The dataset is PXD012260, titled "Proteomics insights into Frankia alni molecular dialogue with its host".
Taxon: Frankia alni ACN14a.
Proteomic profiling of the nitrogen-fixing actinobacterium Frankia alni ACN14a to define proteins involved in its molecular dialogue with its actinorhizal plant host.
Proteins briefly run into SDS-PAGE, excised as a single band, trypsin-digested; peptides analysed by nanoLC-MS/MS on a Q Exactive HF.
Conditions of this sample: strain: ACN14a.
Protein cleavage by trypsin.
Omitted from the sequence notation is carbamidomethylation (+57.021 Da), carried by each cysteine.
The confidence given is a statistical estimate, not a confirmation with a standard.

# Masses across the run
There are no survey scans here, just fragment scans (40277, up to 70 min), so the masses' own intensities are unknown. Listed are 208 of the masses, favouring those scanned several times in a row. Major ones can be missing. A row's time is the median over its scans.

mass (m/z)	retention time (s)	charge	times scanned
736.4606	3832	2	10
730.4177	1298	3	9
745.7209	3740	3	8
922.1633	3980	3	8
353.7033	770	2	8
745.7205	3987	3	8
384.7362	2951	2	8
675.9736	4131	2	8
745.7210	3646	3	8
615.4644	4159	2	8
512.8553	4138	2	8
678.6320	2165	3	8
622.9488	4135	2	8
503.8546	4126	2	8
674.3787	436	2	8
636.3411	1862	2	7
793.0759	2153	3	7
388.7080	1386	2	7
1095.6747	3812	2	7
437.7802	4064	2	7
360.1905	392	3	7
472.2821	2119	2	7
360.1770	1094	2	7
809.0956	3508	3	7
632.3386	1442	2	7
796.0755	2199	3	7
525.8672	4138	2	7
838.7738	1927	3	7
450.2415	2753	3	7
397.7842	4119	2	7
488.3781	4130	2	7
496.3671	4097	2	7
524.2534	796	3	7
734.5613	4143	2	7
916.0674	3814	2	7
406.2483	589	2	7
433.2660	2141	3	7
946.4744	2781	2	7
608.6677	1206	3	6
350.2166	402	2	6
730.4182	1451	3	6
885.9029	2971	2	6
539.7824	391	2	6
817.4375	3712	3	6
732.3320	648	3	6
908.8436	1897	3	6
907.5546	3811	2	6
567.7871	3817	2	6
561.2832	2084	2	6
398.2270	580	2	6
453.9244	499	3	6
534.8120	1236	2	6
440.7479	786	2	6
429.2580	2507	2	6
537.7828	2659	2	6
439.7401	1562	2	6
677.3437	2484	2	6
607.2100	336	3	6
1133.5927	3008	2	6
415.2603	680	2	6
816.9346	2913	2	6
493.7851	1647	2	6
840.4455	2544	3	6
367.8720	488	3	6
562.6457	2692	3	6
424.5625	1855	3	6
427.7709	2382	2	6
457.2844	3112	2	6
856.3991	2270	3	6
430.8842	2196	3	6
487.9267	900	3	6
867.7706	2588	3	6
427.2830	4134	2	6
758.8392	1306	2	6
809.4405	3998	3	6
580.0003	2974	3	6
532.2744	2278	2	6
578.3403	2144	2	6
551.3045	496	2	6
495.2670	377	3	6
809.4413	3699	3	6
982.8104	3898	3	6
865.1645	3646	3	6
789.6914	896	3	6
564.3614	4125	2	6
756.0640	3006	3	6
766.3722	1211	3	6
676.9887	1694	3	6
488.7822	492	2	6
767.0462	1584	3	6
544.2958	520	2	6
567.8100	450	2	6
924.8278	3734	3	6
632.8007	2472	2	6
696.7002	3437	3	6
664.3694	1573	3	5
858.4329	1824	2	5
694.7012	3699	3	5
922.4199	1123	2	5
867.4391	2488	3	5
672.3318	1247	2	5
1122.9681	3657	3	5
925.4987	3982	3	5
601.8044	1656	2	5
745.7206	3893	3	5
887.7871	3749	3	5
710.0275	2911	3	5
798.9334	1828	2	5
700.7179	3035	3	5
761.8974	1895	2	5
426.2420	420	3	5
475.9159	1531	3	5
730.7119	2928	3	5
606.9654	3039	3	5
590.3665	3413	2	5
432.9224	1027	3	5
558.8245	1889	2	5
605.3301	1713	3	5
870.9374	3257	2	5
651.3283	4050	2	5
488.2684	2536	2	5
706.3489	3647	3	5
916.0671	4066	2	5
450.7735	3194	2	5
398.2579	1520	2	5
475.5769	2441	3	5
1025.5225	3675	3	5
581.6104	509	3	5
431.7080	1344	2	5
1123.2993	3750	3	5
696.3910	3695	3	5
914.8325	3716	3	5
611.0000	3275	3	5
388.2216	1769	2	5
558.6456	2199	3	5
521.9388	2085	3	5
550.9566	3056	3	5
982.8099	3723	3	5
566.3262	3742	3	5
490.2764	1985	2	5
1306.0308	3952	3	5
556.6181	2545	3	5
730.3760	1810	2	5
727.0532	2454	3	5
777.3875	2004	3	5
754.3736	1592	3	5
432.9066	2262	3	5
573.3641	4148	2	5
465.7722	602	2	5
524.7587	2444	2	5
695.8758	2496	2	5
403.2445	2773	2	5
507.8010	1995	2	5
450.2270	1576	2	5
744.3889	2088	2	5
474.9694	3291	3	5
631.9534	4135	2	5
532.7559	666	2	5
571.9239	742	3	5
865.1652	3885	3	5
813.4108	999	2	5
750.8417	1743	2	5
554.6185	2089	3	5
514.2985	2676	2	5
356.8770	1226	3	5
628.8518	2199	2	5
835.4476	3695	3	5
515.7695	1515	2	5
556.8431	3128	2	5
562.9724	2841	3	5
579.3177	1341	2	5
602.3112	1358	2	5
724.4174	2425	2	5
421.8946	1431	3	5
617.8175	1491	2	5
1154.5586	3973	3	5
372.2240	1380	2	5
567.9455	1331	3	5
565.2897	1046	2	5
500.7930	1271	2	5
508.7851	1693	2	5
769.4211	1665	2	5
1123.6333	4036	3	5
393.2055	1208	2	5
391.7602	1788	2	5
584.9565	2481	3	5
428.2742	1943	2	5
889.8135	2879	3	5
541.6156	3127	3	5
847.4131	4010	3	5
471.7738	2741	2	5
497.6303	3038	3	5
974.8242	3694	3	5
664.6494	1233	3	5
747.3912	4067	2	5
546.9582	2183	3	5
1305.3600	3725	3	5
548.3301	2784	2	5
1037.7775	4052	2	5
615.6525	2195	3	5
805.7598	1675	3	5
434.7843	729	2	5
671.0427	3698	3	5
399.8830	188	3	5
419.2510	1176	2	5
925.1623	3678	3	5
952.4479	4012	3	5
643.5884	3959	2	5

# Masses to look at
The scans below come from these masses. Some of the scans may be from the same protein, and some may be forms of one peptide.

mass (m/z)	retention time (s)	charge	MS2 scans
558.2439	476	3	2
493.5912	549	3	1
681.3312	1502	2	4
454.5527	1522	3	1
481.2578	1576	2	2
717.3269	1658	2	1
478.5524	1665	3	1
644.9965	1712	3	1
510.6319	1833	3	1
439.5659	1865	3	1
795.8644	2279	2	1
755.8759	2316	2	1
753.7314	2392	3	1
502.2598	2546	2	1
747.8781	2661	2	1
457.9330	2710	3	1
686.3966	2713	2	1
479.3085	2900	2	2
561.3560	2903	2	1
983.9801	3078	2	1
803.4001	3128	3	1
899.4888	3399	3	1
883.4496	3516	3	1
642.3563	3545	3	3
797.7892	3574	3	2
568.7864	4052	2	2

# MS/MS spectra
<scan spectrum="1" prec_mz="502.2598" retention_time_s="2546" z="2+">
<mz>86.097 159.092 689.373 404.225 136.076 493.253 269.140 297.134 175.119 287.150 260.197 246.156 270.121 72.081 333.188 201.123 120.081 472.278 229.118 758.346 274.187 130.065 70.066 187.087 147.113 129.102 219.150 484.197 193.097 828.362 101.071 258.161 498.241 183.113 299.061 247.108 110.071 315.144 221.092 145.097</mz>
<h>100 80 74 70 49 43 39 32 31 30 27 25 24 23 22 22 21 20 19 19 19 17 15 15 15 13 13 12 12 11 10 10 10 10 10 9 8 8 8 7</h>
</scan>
Sequence: QWWVAGTR (prob. 99%)
Fragment ions: {"72.081": "Imm-V", "101.071": "a(1)", "159.092": "Imm-W", "175.119": "y(1)", "287.150": "a(2)", "297.134": "b(2)-H2O", "315.144": "b(2)", "333.188": "y(3)", "404.225": "y(4)", "484.197": "b(3)-NH3", "493.253": "parent-H2O++", "689.373": "y(6)"}

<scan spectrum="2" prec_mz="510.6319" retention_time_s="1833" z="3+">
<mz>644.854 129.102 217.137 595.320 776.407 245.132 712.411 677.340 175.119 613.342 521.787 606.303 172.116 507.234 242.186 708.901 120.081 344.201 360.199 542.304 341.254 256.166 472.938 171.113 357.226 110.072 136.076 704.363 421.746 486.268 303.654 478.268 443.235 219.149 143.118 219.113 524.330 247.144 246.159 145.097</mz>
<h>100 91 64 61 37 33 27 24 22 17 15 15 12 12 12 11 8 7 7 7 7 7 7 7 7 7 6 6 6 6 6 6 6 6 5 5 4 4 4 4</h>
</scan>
Sequence: LKVFAEETAPLRR (prob. 99%)
Fragment ions: {"120.081": "Imm-F", "175.119": "y(1)", "242.186": "b(2)", "341.254": "b(3)", "357.226": "y(6)++", "421.746": "y(7)++", "472.938": "y(12)+++", "486.268": "y(8)++", "521.787": "y(9)++", "524.330": "y(4)-NH3", "595.320": "y(10)++", "644.854": "y(11)++", "708.901": "y(12)++"}

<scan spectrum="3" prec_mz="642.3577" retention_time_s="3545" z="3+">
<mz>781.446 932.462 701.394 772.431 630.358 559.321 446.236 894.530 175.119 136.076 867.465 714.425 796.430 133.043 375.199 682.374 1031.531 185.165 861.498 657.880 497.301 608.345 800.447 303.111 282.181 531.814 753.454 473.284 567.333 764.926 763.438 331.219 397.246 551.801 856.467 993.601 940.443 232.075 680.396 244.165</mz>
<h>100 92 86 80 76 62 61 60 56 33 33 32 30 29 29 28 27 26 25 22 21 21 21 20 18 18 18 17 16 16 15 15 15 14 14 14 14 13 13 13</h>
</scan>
Sequence: TPVVLDGVIVCAAALAAER (prob. 99%)
Fragment ions: {"133.043": "Imm-C(cam)", "175.119": "y(1)", "232.075": "internal CA", "303.111": "internal CAA", "375.199": "y(3)", "397.246": "b(4)", "446.236": "y(4)", "559.321": "y(5)", "630.358": "y(6)", "682.374": "b(7)", "701.394": "y(7)", "753.454": "a(8)", "763.438": "b(8)-H2O", "772.431": "y(8)", "781.446": "b(8)", "894.530": "b(9)", "932.462": "y(9)", "993.601": "b(10)", "1031.531": "y(10)"}

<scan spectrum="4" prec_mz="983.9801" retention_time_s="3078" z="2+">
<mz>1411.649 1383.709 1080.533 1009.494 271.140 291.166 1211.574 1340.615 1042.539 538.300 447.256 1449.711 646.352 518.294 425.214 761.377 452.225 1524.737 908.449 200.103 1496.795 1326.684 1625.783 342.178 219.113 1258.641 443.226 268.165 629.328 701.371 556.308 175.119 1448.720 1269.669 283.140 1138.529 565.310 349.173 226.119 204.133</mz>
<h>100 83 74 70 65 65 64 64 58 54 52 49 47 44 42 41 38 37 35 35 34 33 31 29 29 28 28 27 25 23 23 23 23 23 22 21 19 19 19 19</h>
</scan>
Sequence: AAQATLAEMATFDQAGVSGK (prob. 99%)
Fragment ions: {"200.103": "internal AQ", "204.133": "y(2)", "271.140": "b(3)", "291.166": "y(3)", "342.178": "b(4)", "425.214": "b(5)-H2O", "443.226": "b(5)", "447.256": "y(5)", "518.294": "y(6)", "538.300": "b(6)-H2O", "556.308": "b(6)", "629.328": "y(7)-NH3", "646.352": "y(7)", "761.377": "y(8)", "908.449": "y(9)", "1009.494": "y(10)", "1080.533": "y(11)", "1211.574": "y(12)", "1340.615": "y(13)", "1411.649": "y(14)", "1524.737": "y(15)", "1625.783": "y(16)"}

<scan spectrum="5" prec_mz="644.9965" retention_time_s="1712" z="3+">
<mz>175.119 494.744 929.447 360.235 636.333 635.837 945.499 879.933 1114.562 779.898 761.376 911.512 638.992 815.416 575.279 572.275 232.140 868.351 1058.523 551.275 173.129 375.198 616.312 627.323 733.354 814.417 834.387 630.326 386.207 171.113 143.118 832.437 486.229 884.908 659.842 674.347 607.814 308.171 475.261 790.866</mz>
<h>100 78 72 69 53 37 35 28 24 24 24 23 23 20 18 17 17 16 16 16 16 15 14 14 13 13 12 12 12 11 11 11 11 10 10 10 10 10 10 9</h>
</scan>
Sequence: SSGRIDRTDALSVAEAER (prob. 90%)
Fragment ions: {"143.118": "internal VA-CO", "171.113": "internal VA", "175.119": "y(1)", "375.198": "y(3)", "486.229": "y(4)-H2O", "494.744": "b(9)++", "575.279": "y(5)", "616.312": "b(6)", "630.326": "b(12)++", "638.992": "parent-H2O+++", "674.347": "y(6)", "761.376": "y(7)", "779.898": "b(15)++", "815.416": "b(16)++", "879.933": "b(17)++", "945.499": "y(9)"}

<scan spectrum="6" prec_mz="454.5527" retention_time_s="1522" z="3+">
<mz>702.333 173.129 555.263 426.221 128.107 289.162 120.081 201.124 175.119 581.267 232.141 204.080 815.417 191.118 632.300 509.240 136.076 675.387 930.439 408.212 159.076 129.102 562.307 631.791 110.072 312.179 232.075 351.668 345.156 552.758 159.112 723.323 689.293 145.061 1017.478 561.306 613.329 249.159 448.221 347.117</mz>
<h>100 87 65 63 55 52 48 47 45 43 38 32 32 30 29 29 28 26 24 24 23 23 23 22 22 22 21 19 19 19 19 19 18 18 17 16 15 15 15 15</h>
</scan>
Sequence: VTGSSDLFEHGGR (prob. 99%)
Fragment ions: {"110.072": "Imm-H", "120.081": "Imm-F", "145.061": "internal GS", "159.076": "internal TG", "173.129": "a(2)", "175.119": "y(1)", "201.124": "b(2)", "232.141": "y(2)", "289.162": "y(3)", "347.117": "internal GSSD", "351.668": "y(6)++", "408.212": "y(7)++", "426.221": "y(4)", "509.240": "y(9)++", "552.758": "y(10)++", "555.263": "y(5)", "581.267": "y(11)++", "631.791": "y(12)++", "702.333": "y(6)", "815.417": "y(7)", "930.439": "y(8)", "1017.478": "y(9)"}

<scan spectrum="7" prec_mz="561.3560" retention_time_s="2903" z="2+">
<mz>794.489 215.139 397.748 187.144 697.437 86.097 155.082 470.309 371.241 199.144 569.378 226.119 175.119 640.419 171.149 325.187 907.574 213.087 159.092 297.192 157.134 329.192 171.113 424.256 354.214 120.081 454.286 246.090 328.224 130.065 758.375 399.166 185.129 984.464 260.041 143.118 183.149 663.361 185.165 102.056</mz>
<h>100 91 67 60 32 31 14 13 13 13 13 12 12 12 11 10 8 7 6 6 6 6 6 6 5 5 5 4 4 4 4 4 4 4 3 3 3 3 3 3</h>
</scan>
Sequence: TLLPGAVVPVR (prob. 99%)
Fragment ions: {"86.097": "Imm-L/I", "143.118": "internal AV-CO", "155.082": "internal PG", "171.113": "internal AV", "171.149": "internal VV-CO", "175.119": "y(1)", "187.144": "a(2)", "199.144": "internal VV", "215.139": "b(2)", "226.119": "internal PGA", "325.187": "internal PGAV", "328.224": "b(3)", "354.214": "y(3)-NH3", "371.241": "y(3)", "397.748": "y(8)++", "424.256": "internal PGAVV", "454.286": "y(9)++", "470.309": "y(4)", "569.378": "y(5)", "640.419": "y(6)", "697.437": "y(7)", "794.489": "y(8)", "907.574": "y(9)"}

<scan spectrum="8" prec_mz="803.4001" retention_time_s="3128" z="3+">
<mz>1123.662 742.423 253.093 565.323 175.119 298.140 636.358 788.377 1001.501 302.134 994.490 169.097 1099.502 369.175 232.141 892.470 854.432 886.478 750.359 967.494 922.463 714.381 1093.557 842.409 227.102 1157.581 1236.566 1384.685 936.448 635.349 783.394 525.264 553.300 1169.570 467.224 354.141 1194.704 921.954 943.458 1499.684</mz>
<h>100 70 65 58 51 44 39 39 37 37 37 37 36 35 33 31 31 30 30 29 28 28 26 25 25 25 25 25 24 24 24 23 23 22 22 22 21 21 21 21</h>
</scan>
Sequence: GVSPAEAIAIGDSASDLAM[Oxidation]APHVGR (prob. 90%)
Fragment ions: {"175.119": "y(1)", "232.141": "y(2)", "298.140": "internal PAE", "369.175": "internal PAEA", "553.300": "internal PAEAIA", "565.323": "y(5)", "636.358": "y(6)", "783.394": "y(7)", "842.409": "y(17)++", "854.432": "y(8)", "1169.570": "y(11)", "1499.684": "y(15)"}
Probable second peptide in the scan: DHTINIIDTPGHVDFTVEVER [z=3] - b(2) 253.093, b(3) 354.141, b(4) 467.224, b(8) 922.463, y(8) 994.490, y(9) 1093.557, y(12) 1384.685

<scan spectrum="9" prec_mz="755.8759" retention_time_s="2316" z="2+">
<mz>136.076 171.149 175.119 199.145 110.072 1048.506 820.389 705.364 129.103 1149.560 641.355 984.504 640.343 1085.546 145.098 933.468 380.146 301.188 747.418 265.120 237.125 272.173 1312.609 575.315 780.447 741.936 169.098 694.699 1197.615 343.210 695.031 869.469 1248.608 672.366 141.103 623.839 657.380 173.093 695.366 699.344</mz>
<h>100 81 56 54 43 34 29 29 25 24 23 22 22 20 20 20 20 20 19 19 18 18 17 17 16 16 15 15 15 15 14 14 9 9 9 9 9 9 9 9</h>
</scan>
Sequence: VVYTDLDGTM[Oxidation]VGPK (prob. 99%)
Fragment ions: {"129.103": "y(1)-H2O", "136.076": "Imm-Y", "171.149": "a(2)", "199.145": "b(2)", "237.125": "internal YT-CO", "265.120": "internal YT", "301.188": "y(3)", "380.146": "internal YTD", "705.364": "y(7)", "820.389": "y(8)", "869.469": "y(9)-CH4SO", "933.468": "y(9)", "984.504": "y(10)-CH4SO", "1048.506": "y(10)", "1085.546": "y(11)-CH4SO", "1149.560": "y(11)", "1248.608": "y(12)-CH4SO", "1312.609": "y(12)"}

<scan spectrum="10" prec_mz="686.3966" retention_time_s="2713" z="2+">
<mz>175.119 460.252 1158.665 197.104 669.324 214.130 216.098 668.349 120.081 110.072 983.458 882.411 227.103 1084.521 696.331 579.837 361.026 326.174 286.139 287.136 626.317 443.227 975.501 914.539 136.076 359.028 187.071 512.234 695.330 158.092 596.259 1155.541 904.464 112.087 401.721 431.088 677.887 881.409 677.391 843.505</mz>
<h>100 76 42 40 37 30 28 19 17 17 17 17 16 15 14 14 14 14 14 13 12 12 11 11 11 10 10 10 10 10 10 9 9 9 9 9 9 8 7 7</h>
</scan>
Sequence: GRPFAGNALSLLR (prob. 90%)
Fragment ions: {"112.087": "Imm-R-NH3", "120.081": "Imm-F", "158.092": "y(1)-NH3", "175.119": "y(1)", "197.104": "b(2)-NH3", "214.130": "b(2)", "579.837": "y(11)++", "677.391": "parent-H2O++", "677.887": "parent-NH3++", "843.505": "y(8)", "914.539": "y(9)", "1158.665": "y(11)"}
Probable second peptide in the scan: TNATTWVNCFR [z=2] - b(2) 216.098, b(3) 287.136, y(4) 596.259, y(5) 695.330, y(6) 881.409

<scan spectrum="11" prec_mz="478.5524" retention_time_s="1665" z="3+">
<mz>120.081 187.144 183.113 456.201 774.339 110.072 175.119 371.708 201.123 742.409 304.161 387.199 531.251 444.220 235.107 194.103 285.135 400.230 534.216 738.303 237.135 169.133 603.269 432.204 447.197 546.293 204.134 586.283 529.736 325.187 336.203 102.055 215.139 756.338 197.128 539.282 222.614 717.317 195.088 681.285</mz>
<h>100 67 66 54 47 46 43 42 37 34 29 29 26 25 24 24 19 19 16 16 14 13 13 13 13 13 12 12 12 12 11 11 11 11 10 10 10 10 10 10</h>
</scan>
Sequence: EVFFHGGESGPDR (prob. 99%)
Fragment ions: {"102.055": "a(1)", "110.072": "Imm-H", "120.081": "Imm-F", "175.119": "y(1)", "194.103": "y(3)++", "195.088": "internal HG", "201.123": "a(2)", "222.614": "y(4)++", "285.135": "internal FH", "387.199": "y(3)", "432.204": "internal FFH", "444.220": "y(4)", "447.197": "y(9)-H2O++", "456.201": "y(9)++", "529.736": "y(10)++", "531.251": "y(5)", "603.269": "y(11)++", "717.317": "y(7)", "774.339": "y(8)"}

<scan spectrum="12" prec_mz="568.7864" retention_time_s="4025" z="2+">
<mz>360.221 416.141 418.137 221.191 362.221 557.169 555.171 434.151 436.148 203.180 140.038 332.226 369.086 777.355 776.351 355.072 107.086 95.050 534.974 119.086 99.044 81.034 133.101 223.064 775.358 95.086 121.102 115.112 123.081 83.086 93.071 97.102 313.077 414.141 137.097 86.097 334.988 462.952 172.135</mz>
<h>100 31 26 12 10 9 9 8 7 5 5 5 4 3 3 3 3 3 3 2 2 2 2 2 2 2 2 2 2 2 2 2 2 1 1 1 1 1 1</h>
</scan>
Sequence: no peptide assigned

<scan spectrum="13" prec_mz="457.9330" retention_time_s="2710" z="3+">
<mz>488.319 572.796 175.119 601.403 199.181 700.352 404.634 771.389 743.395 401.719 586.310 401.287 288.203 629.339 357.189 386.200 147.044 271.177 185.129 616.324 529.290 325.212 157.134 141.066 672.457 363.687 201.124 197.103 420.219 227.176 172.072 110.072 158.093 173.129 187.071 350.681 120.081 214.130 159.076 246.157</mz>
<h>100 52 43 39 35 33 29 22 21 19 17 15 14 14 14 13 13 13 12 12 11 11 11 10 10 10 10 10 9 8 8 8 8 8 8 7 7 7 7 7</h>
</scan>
Sequence: GRPFAGNALSLLR (prob. 99%)
Fragment ions: {"120.081": "Imm-F", "157.134": "internal AL-CO", "158.093": "y(1)-NH3", "172.072": "internal GN", "173.129": "internal LS-CO", "175.119": "y(1)", "185.129": "internal AL", "197.103": "b(2)-NH3", "199.181": "internal LL-CO", "201.124": "internal LS", "214.130": "b(2)", "227.176": "internal LL", "271.177": "y(2)-NH3", "288.203": "y(2)", "350.681": "b(7)++", "386.200": "b(8)++", "401.287": "y(3)", "488.319": "y(4)", "529.290": "b(5)", "586.310": "b(6)", "601.403": "y(5)", "700.352": "b(7)", "743.395": "a(8)", "771.389": "b(8)"}

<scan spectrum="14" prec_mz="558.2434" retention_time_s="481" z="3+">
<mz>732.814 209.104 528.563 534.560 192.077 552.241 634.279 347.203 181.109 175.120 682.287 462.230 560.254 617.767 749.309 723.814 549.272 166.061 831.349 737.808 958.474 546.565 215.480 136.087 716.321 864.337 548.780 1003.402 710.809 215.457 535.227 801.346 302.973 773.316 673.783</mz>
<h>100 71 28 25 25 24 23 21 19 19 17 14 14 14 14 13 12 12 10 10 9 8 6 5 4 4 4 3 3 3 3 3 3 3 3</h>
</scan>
Sequence: AHTEDRVDDGDDTAR (prob. 99%)
Fragment ions: {"175.120": "y(1)", "181.109": "a(2)", "209.104": "b(2)", "347.203": "y(3)", "462.230": "y(4)", "534.560": "y(14)+++", "552.241": "parent-H2O+++", "560.254": "y(10)++", "617.767": "y(11)++", "634.279": "y(6)", "673.783": "y(12)-NH3++", "682.287": "y(12)++", "723.814": "y(13)-H2O++", "732.814": "y(13)++", "749.309": "y(7)", "801.346": "y(14)++", "864.337": "y(8)"}

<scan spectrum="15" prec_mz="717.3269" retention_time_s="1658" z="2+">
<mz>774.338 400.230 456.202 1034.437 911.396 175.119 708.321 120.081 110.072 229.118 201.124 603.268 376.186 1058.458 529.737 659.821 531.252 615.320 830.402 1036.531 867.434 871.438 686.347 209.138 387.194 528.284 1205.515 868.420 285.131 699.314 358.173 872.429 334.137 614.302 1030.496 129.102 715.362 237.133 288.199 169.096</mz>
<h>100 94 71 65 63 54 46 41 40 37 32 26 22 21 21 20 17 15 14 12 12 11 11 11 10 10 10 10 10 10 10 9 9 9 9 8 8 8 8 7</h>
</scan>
Same neutral mass as scan 11, at another charge and at about the same time. Shared peaks include that scan's y(1), y(3), y(5), y(8), y(9)++, y(10)++ and y(11)++.
Sequence: EVFFHGGESGPDR (prob. 99%)
Fragment ions: {"110.072": "Imm-H", "120.081": "Imm-F", "175.119": "y(1)", "201.124": "a(2)", "229.118": "b(2)", "358.173": "b(3)-H2O", "376.186": "b(3)", "387.194": "y(3)", "456.202": "y(9)++", "529.737": "y(10)++", "531.252": "y(5)", "603.268": "y(11)++", "708.321": "parent-H2O++", "774.338": "y(8)", "911.396": "y(9)", "1058.458": "y(10)"}

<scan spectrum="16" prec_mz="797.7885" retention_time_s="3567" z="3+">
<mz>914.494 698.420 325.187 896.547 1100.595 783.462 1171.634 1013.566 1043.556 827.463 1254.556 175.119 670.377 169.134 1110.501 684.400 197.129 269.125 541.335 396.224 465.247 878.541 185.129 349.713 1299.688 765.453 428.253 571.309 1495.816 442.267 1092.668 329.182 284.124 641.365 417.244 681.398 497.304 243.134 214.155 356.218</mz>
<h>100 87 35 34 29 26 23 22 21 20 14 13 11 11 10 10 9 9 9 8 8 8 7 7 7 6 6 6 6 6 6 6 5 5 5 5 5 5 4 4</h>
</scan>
Sequence: VGVTALELLPVQASVSEPALLER (prob. 99%)
Fragment ions: {"169.134": "internal PV-CO", "175.119": "y(1)", "185.129": "internal AL", "197.129": "internal PV", "243.134": "internal LE", "325.187": "internal PVQ", "329.182": "internal GVTA", "349.713": "y(6)++", "356.218": "internal LEL", "396.224": "internal PVQA", "417.244": "y(3)", "428.253": "b(5)", "541.335": "b(6)", "670.377": "b(7)", "681.398": "y(6)-NH3", "698.420": "y(6)", "765.453": "b(8)-H2O", "783.462": "b(8)", "827.463": "y(7)", "878.541": "b(9)-H2O", "896.547": "b(9)", "914.494": "y(8)", "1013.566": "y(9)", "1092.668": "b(11)", "1100.595": "y(10)", "1171.634": "y(11)", "1299.688": "y(12)", "1495.816": "y(14)"}

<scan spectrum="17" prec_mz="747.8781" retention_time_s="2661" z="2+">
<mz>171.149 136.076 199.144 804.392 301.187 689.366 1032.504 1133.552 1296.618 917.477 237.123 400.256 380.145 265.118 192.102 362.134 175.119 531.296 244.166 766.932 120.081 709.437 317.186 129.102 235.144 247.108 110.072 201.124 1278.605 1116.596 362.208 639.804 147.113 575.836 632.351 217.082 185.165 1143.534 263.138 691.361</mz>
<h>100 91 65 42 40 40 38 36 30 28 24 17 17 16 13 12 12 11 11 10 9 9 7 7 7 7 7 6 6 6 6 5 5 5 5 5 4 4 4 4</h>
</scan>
Relative to scan 9, the neutral mass is about 16.00 Da lighter. The peaks in common include that scan's b(2) and y(3). Shifted by that mass: that scan's y(7) to 689.366, y(8) to 804.392, y(9) to 917.477, y(10) to 1032.504, y(11) to 1133.552.
Sequence: VVYTDLDGTMVGPK (prob. 99%)
Fragment ions: {"129.102": "y(1)-H2O", "136.076": "Imm-Y", "147.113": "y(1)", "171.149": "a(2)", "199.144": "b(2)", "217.082": "internal TD", "235.144": "internal VY-CO", "237.123": "internal YT-CO", "244.166": "y(2)", "247.108": "internal YT-H2O", "263.138": "internal VY", "265.118": "internal YT", "301.187": "y(3)", "362.134": "internal YTD-H2O", "362.208": "b(3)", "380.145": "internal YTD", "400.256": "y(4)", "531.296": "y(5)", "639.804": "y(12)-H2O++", "689.366": "y(7)", "691.361": "b(6)", "804.392": "y(8)", "917.477": "y(9)", "1032.504": "y(10)", "1133.552": "y(11)", "1278.605": "y(12)-H2O", "1296.618": "y(12)"}

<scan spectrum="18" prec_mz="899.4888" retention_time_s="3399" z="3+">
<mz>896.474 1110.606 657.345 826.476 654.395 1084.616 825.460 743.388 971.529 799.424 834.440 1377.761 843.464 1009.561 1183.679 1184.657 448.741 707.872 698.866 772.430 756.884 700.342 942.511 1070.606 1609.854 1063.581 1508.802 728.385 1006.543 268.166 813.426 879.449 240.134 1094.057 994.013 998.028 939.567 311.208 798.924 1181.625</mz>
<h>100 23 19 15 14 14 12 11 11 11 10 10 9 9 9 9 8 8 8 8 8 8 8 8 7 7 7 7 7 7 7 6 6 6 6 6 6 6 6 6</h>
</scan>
Sequence: APGLLGVIHPDGADTAVTLPAAPWAQR at M+2 (prob. 90%)
Fragment ions: {"240.134": "internal PAA", "268.166": "internal PGL", "448.741": "y(8)++", "657.345": "y(5)", "698.866": "b(15)-H2O++", "707.872": "b(15)++", "728.385": "y(6)", "743.388": "b(16)++", "799.424": "y(7)", "834.440": "b(18)-H2O++", "879.449": "y(8)-NH3", "896.474": "y(8)", "1009.561": "y(9)", "1070.606": "b(11)", "1110.606": "y(10)"}

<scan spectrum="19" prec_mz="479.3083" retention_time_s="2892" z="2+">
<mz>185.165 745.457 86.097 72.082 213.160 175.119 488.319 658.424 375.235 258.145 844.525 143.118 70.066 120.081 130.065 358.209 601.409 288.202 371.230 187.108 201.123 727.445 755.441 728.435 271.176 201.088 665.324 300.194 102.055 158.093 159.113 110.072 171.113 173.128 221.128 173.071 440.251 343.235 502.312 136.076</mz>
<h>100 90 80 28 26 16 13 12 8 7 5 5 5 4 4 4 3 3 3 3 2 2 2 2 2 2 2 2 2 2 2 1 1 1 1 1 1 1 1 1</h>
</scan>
Sequence: LVSGLISLR (prob. 99%)
Fragment ions: {"72.082": "Imm-V", "86.097": "Imm-L/I", "143.118": "internal GL-CO", "158.093": "y(1)-NH3", "159.113": "internal VS-CO", "171.113": "internal GL", "173.128": "internal IS-CO", "175.119": "y(1)", "185.165": "a(2)", "187.108": "internal VS", "201.123": "internal IS", "213.160": "b(2)", "258.145": "internal SGL", "271.176": "y(2)-NH3", "288.202": "y(2)", "300.194": "b(3)", "358.209": "y(3)-NH3", "371.230": "internal SGLI", "375.235": "y(3)", "488.319": "y(4)", "601.409": "y(5)", "658.424": "y(6)", "727.445": "y(7)-H2O", "728.435": "y(7)-NH3", "745.457": "y(7)", "844.525": "y(8)"}

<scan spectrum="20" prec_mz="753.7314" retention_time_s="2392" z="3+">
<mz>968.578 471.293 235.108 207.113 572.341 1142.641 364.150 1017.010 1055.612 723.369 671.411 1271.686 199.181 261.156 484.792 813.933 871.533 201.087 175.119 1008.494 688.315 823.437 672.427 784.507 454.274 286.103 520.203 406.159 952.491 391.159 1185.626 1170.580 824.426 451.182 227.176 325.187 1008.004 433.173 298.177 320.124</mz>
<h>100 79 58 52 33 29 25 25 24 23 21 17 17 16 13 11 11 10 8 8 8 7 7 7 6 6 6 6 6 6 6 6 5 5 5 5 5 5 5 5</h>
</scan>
Sequence: LIENYPGRLELHTPWHAGR (prob. 90%)
Fragment ions: {"175.119": "y(1)", "199.181": "a(2)", "227.176": "b(2)", "723.369": "y(6)", "813.933": "y(14)++", "824.426": "y(7)", "952.491": "y(16)++", "1008.004": "y(17)-H2O++", "1008.494": "y(17)-NH3++", "1017.010": "y(17)++", "1185.626": "b(10)"}
Probable second peptide in the scan: YAESSPSIVTPLNK [z=2] - b(2) 235.108, y(2) 261.156, b(3) 364.150, b(4) 451.182, y(4) 471.293, y(5) 572.341, y(6) 671.411, y(9) 968.578, y(10) 1055.612, y(11) 1142.641, y(12) 1271.686

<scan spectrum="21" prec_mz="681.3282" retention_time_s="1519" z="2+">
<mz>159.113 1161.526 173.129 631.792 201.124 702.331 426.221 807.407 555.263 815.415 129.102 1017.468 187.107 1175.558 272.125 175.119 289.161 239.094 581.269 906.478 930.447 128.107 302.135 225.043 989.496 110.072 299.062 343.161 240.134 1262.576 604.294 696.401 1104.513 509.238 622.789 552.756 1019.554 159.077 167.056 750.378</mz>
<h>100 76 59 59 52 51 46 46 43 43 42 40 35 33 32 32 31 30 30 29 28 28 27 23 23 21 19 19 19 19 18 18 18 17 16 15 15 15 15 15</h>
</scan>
The same neutral mass as scan 6, at another charge and at about the same time. Shared peaks include that scan's y(6), y(7), y(8), y(9), y(9)++, y(10)++, y(11)++ and y(12)++.
Sequence: VTGSSDLFEHGGR (prob. 99%)
Fragment ions: {"110.072": "Imm-H", "159.077": "internal TG", "173.129": "a(2)", "175.119": "y(1)", "201.124": "b(2)", "240.134": "b(3)-H2O", "289.161": "y(3)", "343.161": "y(6)-NH3++", "426.221": "y(4)", "509.238": "y(9)++", "552.756": "y(10)++", "555.263": "y(5)", "581.269": "y(11)++", "622.789": "y(12)-H2O++", "631.792": "y(12)++", "702.331": "y(6)", "815.415": "y(7)", "930.447": "y(8)", "1017.468": "y(9)", "1104.513": "y(10)", "1161.526": "y(11)", "1262.576": "y(12)"}
Probable second peptide in the scan: SVDAGSQIEQEAK [z=2] - b(2) 187.107, b(3) 302.135, y(5) 604.294, y(9) 989.496, y(11) 1175.558

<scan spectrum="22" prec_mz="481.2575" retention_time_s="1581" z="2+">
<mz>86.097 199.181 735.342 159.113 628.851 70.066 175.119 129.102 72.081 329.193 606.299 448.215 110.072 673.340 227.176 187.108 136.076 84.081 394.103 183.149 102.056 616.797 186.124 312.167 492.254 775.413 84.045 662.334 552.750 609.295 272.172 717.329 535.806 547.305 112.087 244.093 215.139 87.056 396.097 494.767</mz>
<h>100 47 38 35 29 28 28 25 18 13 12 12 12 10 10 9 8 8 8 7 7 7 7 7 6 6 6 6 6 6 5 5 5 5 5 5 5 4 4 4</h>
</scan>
Sequence: LIENYPGR (prob. 99%)
Fragment ions: {"70.066": "Imm-P", "84.045": "Imm-E-H2O", "86.097": "Imm-L/I", "87.056": "Imm-N", "102.056": "Imm-E", "112.087": "Imm-R-NH3", "136.076": "Imm-Y", "175.119": "y(1)", "199.181": "a(2)", "227.176": "b(2)", "244.093": "internal EN", "312.167": "y(3)-NH3", "329.193": "y(3)", "492.254": "y(4)", "606.299": "y(5)", "717.329": "y(6)-H2O", "735.342": "y(6)"}

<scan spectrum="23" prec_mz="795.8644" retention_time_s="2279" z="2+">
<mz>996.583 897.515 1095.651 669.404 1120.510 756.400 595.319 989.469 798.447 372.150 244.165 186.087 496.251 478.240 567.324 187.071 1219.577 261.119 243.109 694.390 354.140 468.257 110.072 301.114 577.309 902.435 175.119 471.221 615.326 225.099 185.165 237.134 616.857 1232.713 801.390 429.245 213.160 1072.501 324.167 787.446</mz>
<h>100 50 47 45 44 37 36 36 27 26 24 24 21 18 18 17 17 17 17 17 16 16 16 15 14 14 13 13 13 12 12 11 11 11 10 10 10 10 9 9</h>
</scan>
Sequence: ADGQVMSTADWNAPK (prob. 99%)
Fragment ions: {"187.071": "b(2)", "244.165": "y(2)", "301.114": "internal DGQ", "354.140": "b(4)-H2O", "372.150": "b(4)", "429.245": "y(4)", "471.221": "b(5)", "615.326": "y(5)", "801.390": "y(7)", "902.435": "y(8)", "989.469": "y(9)", "1120.510": "y(10)", "1219.577": "y(11)"}
Probable second peptide in the scan: GTLSHVVVEPIAVNR [z=2] - y(1) 175.119, b(5) 496.251, b(6) 595.319, y(6) 669.404, b(7) 694.390, y(7) 798.447, y(8) 897.515, y(9) 996.583, y(10) 1095.651, y(11) 1232.713

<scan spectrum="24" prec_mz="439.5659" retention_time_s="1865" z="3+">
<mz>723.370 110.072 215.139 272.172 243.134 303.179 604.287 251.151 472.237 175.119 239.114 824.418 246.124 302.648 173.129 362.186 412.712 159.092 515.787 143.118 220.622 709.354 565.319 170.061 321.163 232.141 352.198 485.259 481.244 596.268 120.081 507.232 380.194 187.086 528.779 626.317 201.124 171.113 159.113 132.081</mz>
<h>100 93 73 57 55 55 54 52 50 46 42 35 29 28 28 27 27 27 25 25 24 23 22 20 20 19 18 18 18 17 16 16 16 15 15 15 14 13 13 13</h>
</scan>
Relative to scan 20, this peptide measures about 942.50 Da lighter. Shared peaks include scan 20's y(1), y(6) and y(7). Moved by the same mass, divided by the ion's charge: scan 20's b(10) to 243.134 (b(2) here), y(16)++ to 481.244 (y(8)++ here).
Sequence: LELHTPWHAGR (prob. 99%)
Fragment ions: {"110.072": "Imm-H", "159.092": "Imm-W", "175.119": "y(1)", "215.139": "a(2)", "220.622": "y(4)++", "232.141": "y(2)", "239.114": "internal HT", "243.134": "b(2)", "251.151": "internal LH", "303.179": "y(3)", "321.163": "y(8)+++", "352.198": "internal LHT", "362.186": "y(6)++", "380.194": "internal ELH", "412.712": "y(7)++", "472.237": "y(8)-H2O++", "481.244": "y(8)++", "528.779": "y(9)-H2O++", "626.317": "y(5)", "723.370": "y(6)", "824.418": "y(7)"}

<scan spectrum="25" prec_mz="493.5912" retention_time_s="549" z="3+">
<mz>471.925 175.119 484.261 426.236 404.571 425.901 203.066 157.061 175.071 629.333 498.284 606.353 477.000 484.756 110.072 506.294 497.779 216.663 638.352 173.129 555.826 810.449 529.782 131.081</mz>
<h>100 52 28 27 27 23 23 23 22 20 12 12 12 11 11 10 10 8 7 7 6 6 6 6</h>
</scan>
Sequence: unidentified

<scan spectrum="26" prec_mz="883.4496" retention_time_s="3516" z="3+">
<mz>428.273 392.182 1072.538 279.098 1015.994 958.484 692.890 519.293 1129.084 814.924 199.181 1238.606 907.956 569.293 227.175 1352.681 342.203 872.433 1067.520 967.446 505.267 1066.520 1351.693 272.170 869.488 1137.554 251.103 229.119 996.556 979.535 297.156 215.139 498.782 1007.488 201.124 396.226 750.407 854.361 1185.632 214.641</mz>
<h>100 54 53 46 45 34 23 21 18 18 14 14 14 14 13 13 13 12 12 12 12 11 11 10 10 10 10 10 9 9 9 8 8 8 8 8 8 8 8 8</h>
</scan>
Sequence: YDLLLDTADEDLAGFPATLADPRR (prob. 90%)
Fragment ions: {"199.181": "internal LL-CO", "201.124": "internal DL-CO", "214.641": "y(3)++", "215.139": "internal TL", "227.175": "internal LL", "229.119": "internal DL", "251.103": "a(2)", "279.098": "b(2)", "342.203": "internal DLL", "392.182": "b(3)", "428.273": "y(3)", "498.782": "y(9)++", "505.267": "b(4)", "569.293": "internal PATLAD", "692.890": "y(13)++", "750.407": "y(14)++", "814.924": "y(15)++", "872.433": "y(16)++", "907.956": "y(17)++", "958.484": "y(18)++", "979.535": "y(9)-NH3", "996.556": "y(9)", "1007.488": "y(19)-NH3++", "1015.994": "y(19)++", "1072.538": "y(20)++", "1129.084": "y(21)++", "1185.632": "y(22)++"}
Probable second peptide in the scan: AAATVLTAVLDDATGYGR [z=2] - y(8) 854.361, y(9) 967.446, y(10) 1066.520, y(11) 1137.554, y(12) 1238.606, y(13) 1351.693

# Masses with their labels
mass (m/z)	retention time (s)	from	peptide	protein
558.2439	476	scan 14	AHTEDRVDDGDDTAR	adk
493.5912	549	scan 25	no label	-
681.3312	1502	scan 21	VTGSSDLFEHGGR	glgX
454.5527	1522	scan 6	VTGSSDLFEHGGR	glgX
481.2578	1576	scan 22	LIENYPGR	Haloacid dehalogenase (Q0RB66)
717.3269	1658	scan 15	EVFFHGGESGPDR	glgX
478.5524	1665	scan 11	EVFFHGGESGPDR	glgX
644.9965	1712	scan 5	SSGRIDRTDALSVAEAER	cobT
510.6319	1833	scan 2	LKVFAEETAPLRR	adk
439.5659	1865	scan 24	LELHTPWHAGR	Haloacid dehalogenase (Q0RB66)
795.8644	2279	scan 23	ADGQVMSTADWNAPK	glgX
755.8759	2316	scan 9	VVYTDLDGTM[Oxidation]VGPK	Haloacid dehalogenase (Q0RB66)
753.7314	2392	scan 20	LIENYPGRLELHTPWHAGR	Haloacid dehalogenase (Q0RB66)
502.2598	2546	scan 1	QWWVAGTR	cobT
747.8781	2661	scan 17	VVYTDLDGTMVGPK	Haloacid dehalogenase (Q0RB66)
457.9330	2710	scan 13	GRPFAGNALSLLR	cobT
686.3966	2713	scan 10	GRPFAGNALSLLR	cobT
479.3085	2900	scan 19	LVSGLISLR	glgX
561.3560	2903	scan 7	TLLPGAVVPVR	glgX
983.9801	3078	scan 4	AAQATLAEMATFDQAGVSGK	cobT
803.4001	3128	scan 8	GVSPAEAIAIGDSASDLAM[Oxidation]APHVGR	Haloacid dehalogenase (Q0RB66)
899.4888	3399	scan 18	APGLLGVIHPDGADTAVTLPAAPWAQR at M+2	glgX
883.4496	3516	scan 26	YDLLLDTADEDLAGFPATLADPRR	glgX
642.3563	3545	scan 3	TPVVLDGVIVCAAALAAER	cobT
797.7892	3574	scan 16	VGVTALELLPVQASVSEPALLER	glgX
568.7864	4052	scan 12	no label	-

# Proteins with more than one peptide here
- Scans 1, 3, 4, 5, 10 and 13: 5 peptides of Nicotinate-nucleotide--dimethylbenzimidazole phosphoribosyltransferase (cobT, Q0RFG3). These scans cover residues 144-161, 235-247, 269-287, 294-301 and 341-360 of its 378 residues.
- Scans 2 and 14: 2 peptides of Adenylate kinase (adk, Q0RFY5). These scans cover residues 129-143 and 146-158 of its 198 residues.
- Scans 6, 7, 11, 15, 16, 18, 19, 21, 23 and 26: 8 peptides of Glycosyl hydrolase (glgX, Q0RDG1). These scans cover residues 212-234, 441-453, 600-608, 617-629, 638-652 and 691-752 of its 765 residues.
- Scans 8, 9, 17, 20, 22 and 24: 5 peptides of Haloacid dehalogenase (FRAAL6699, Q0RB66). These scans cover residues 13-26, 116-134 and 205-229 of its 273 residues.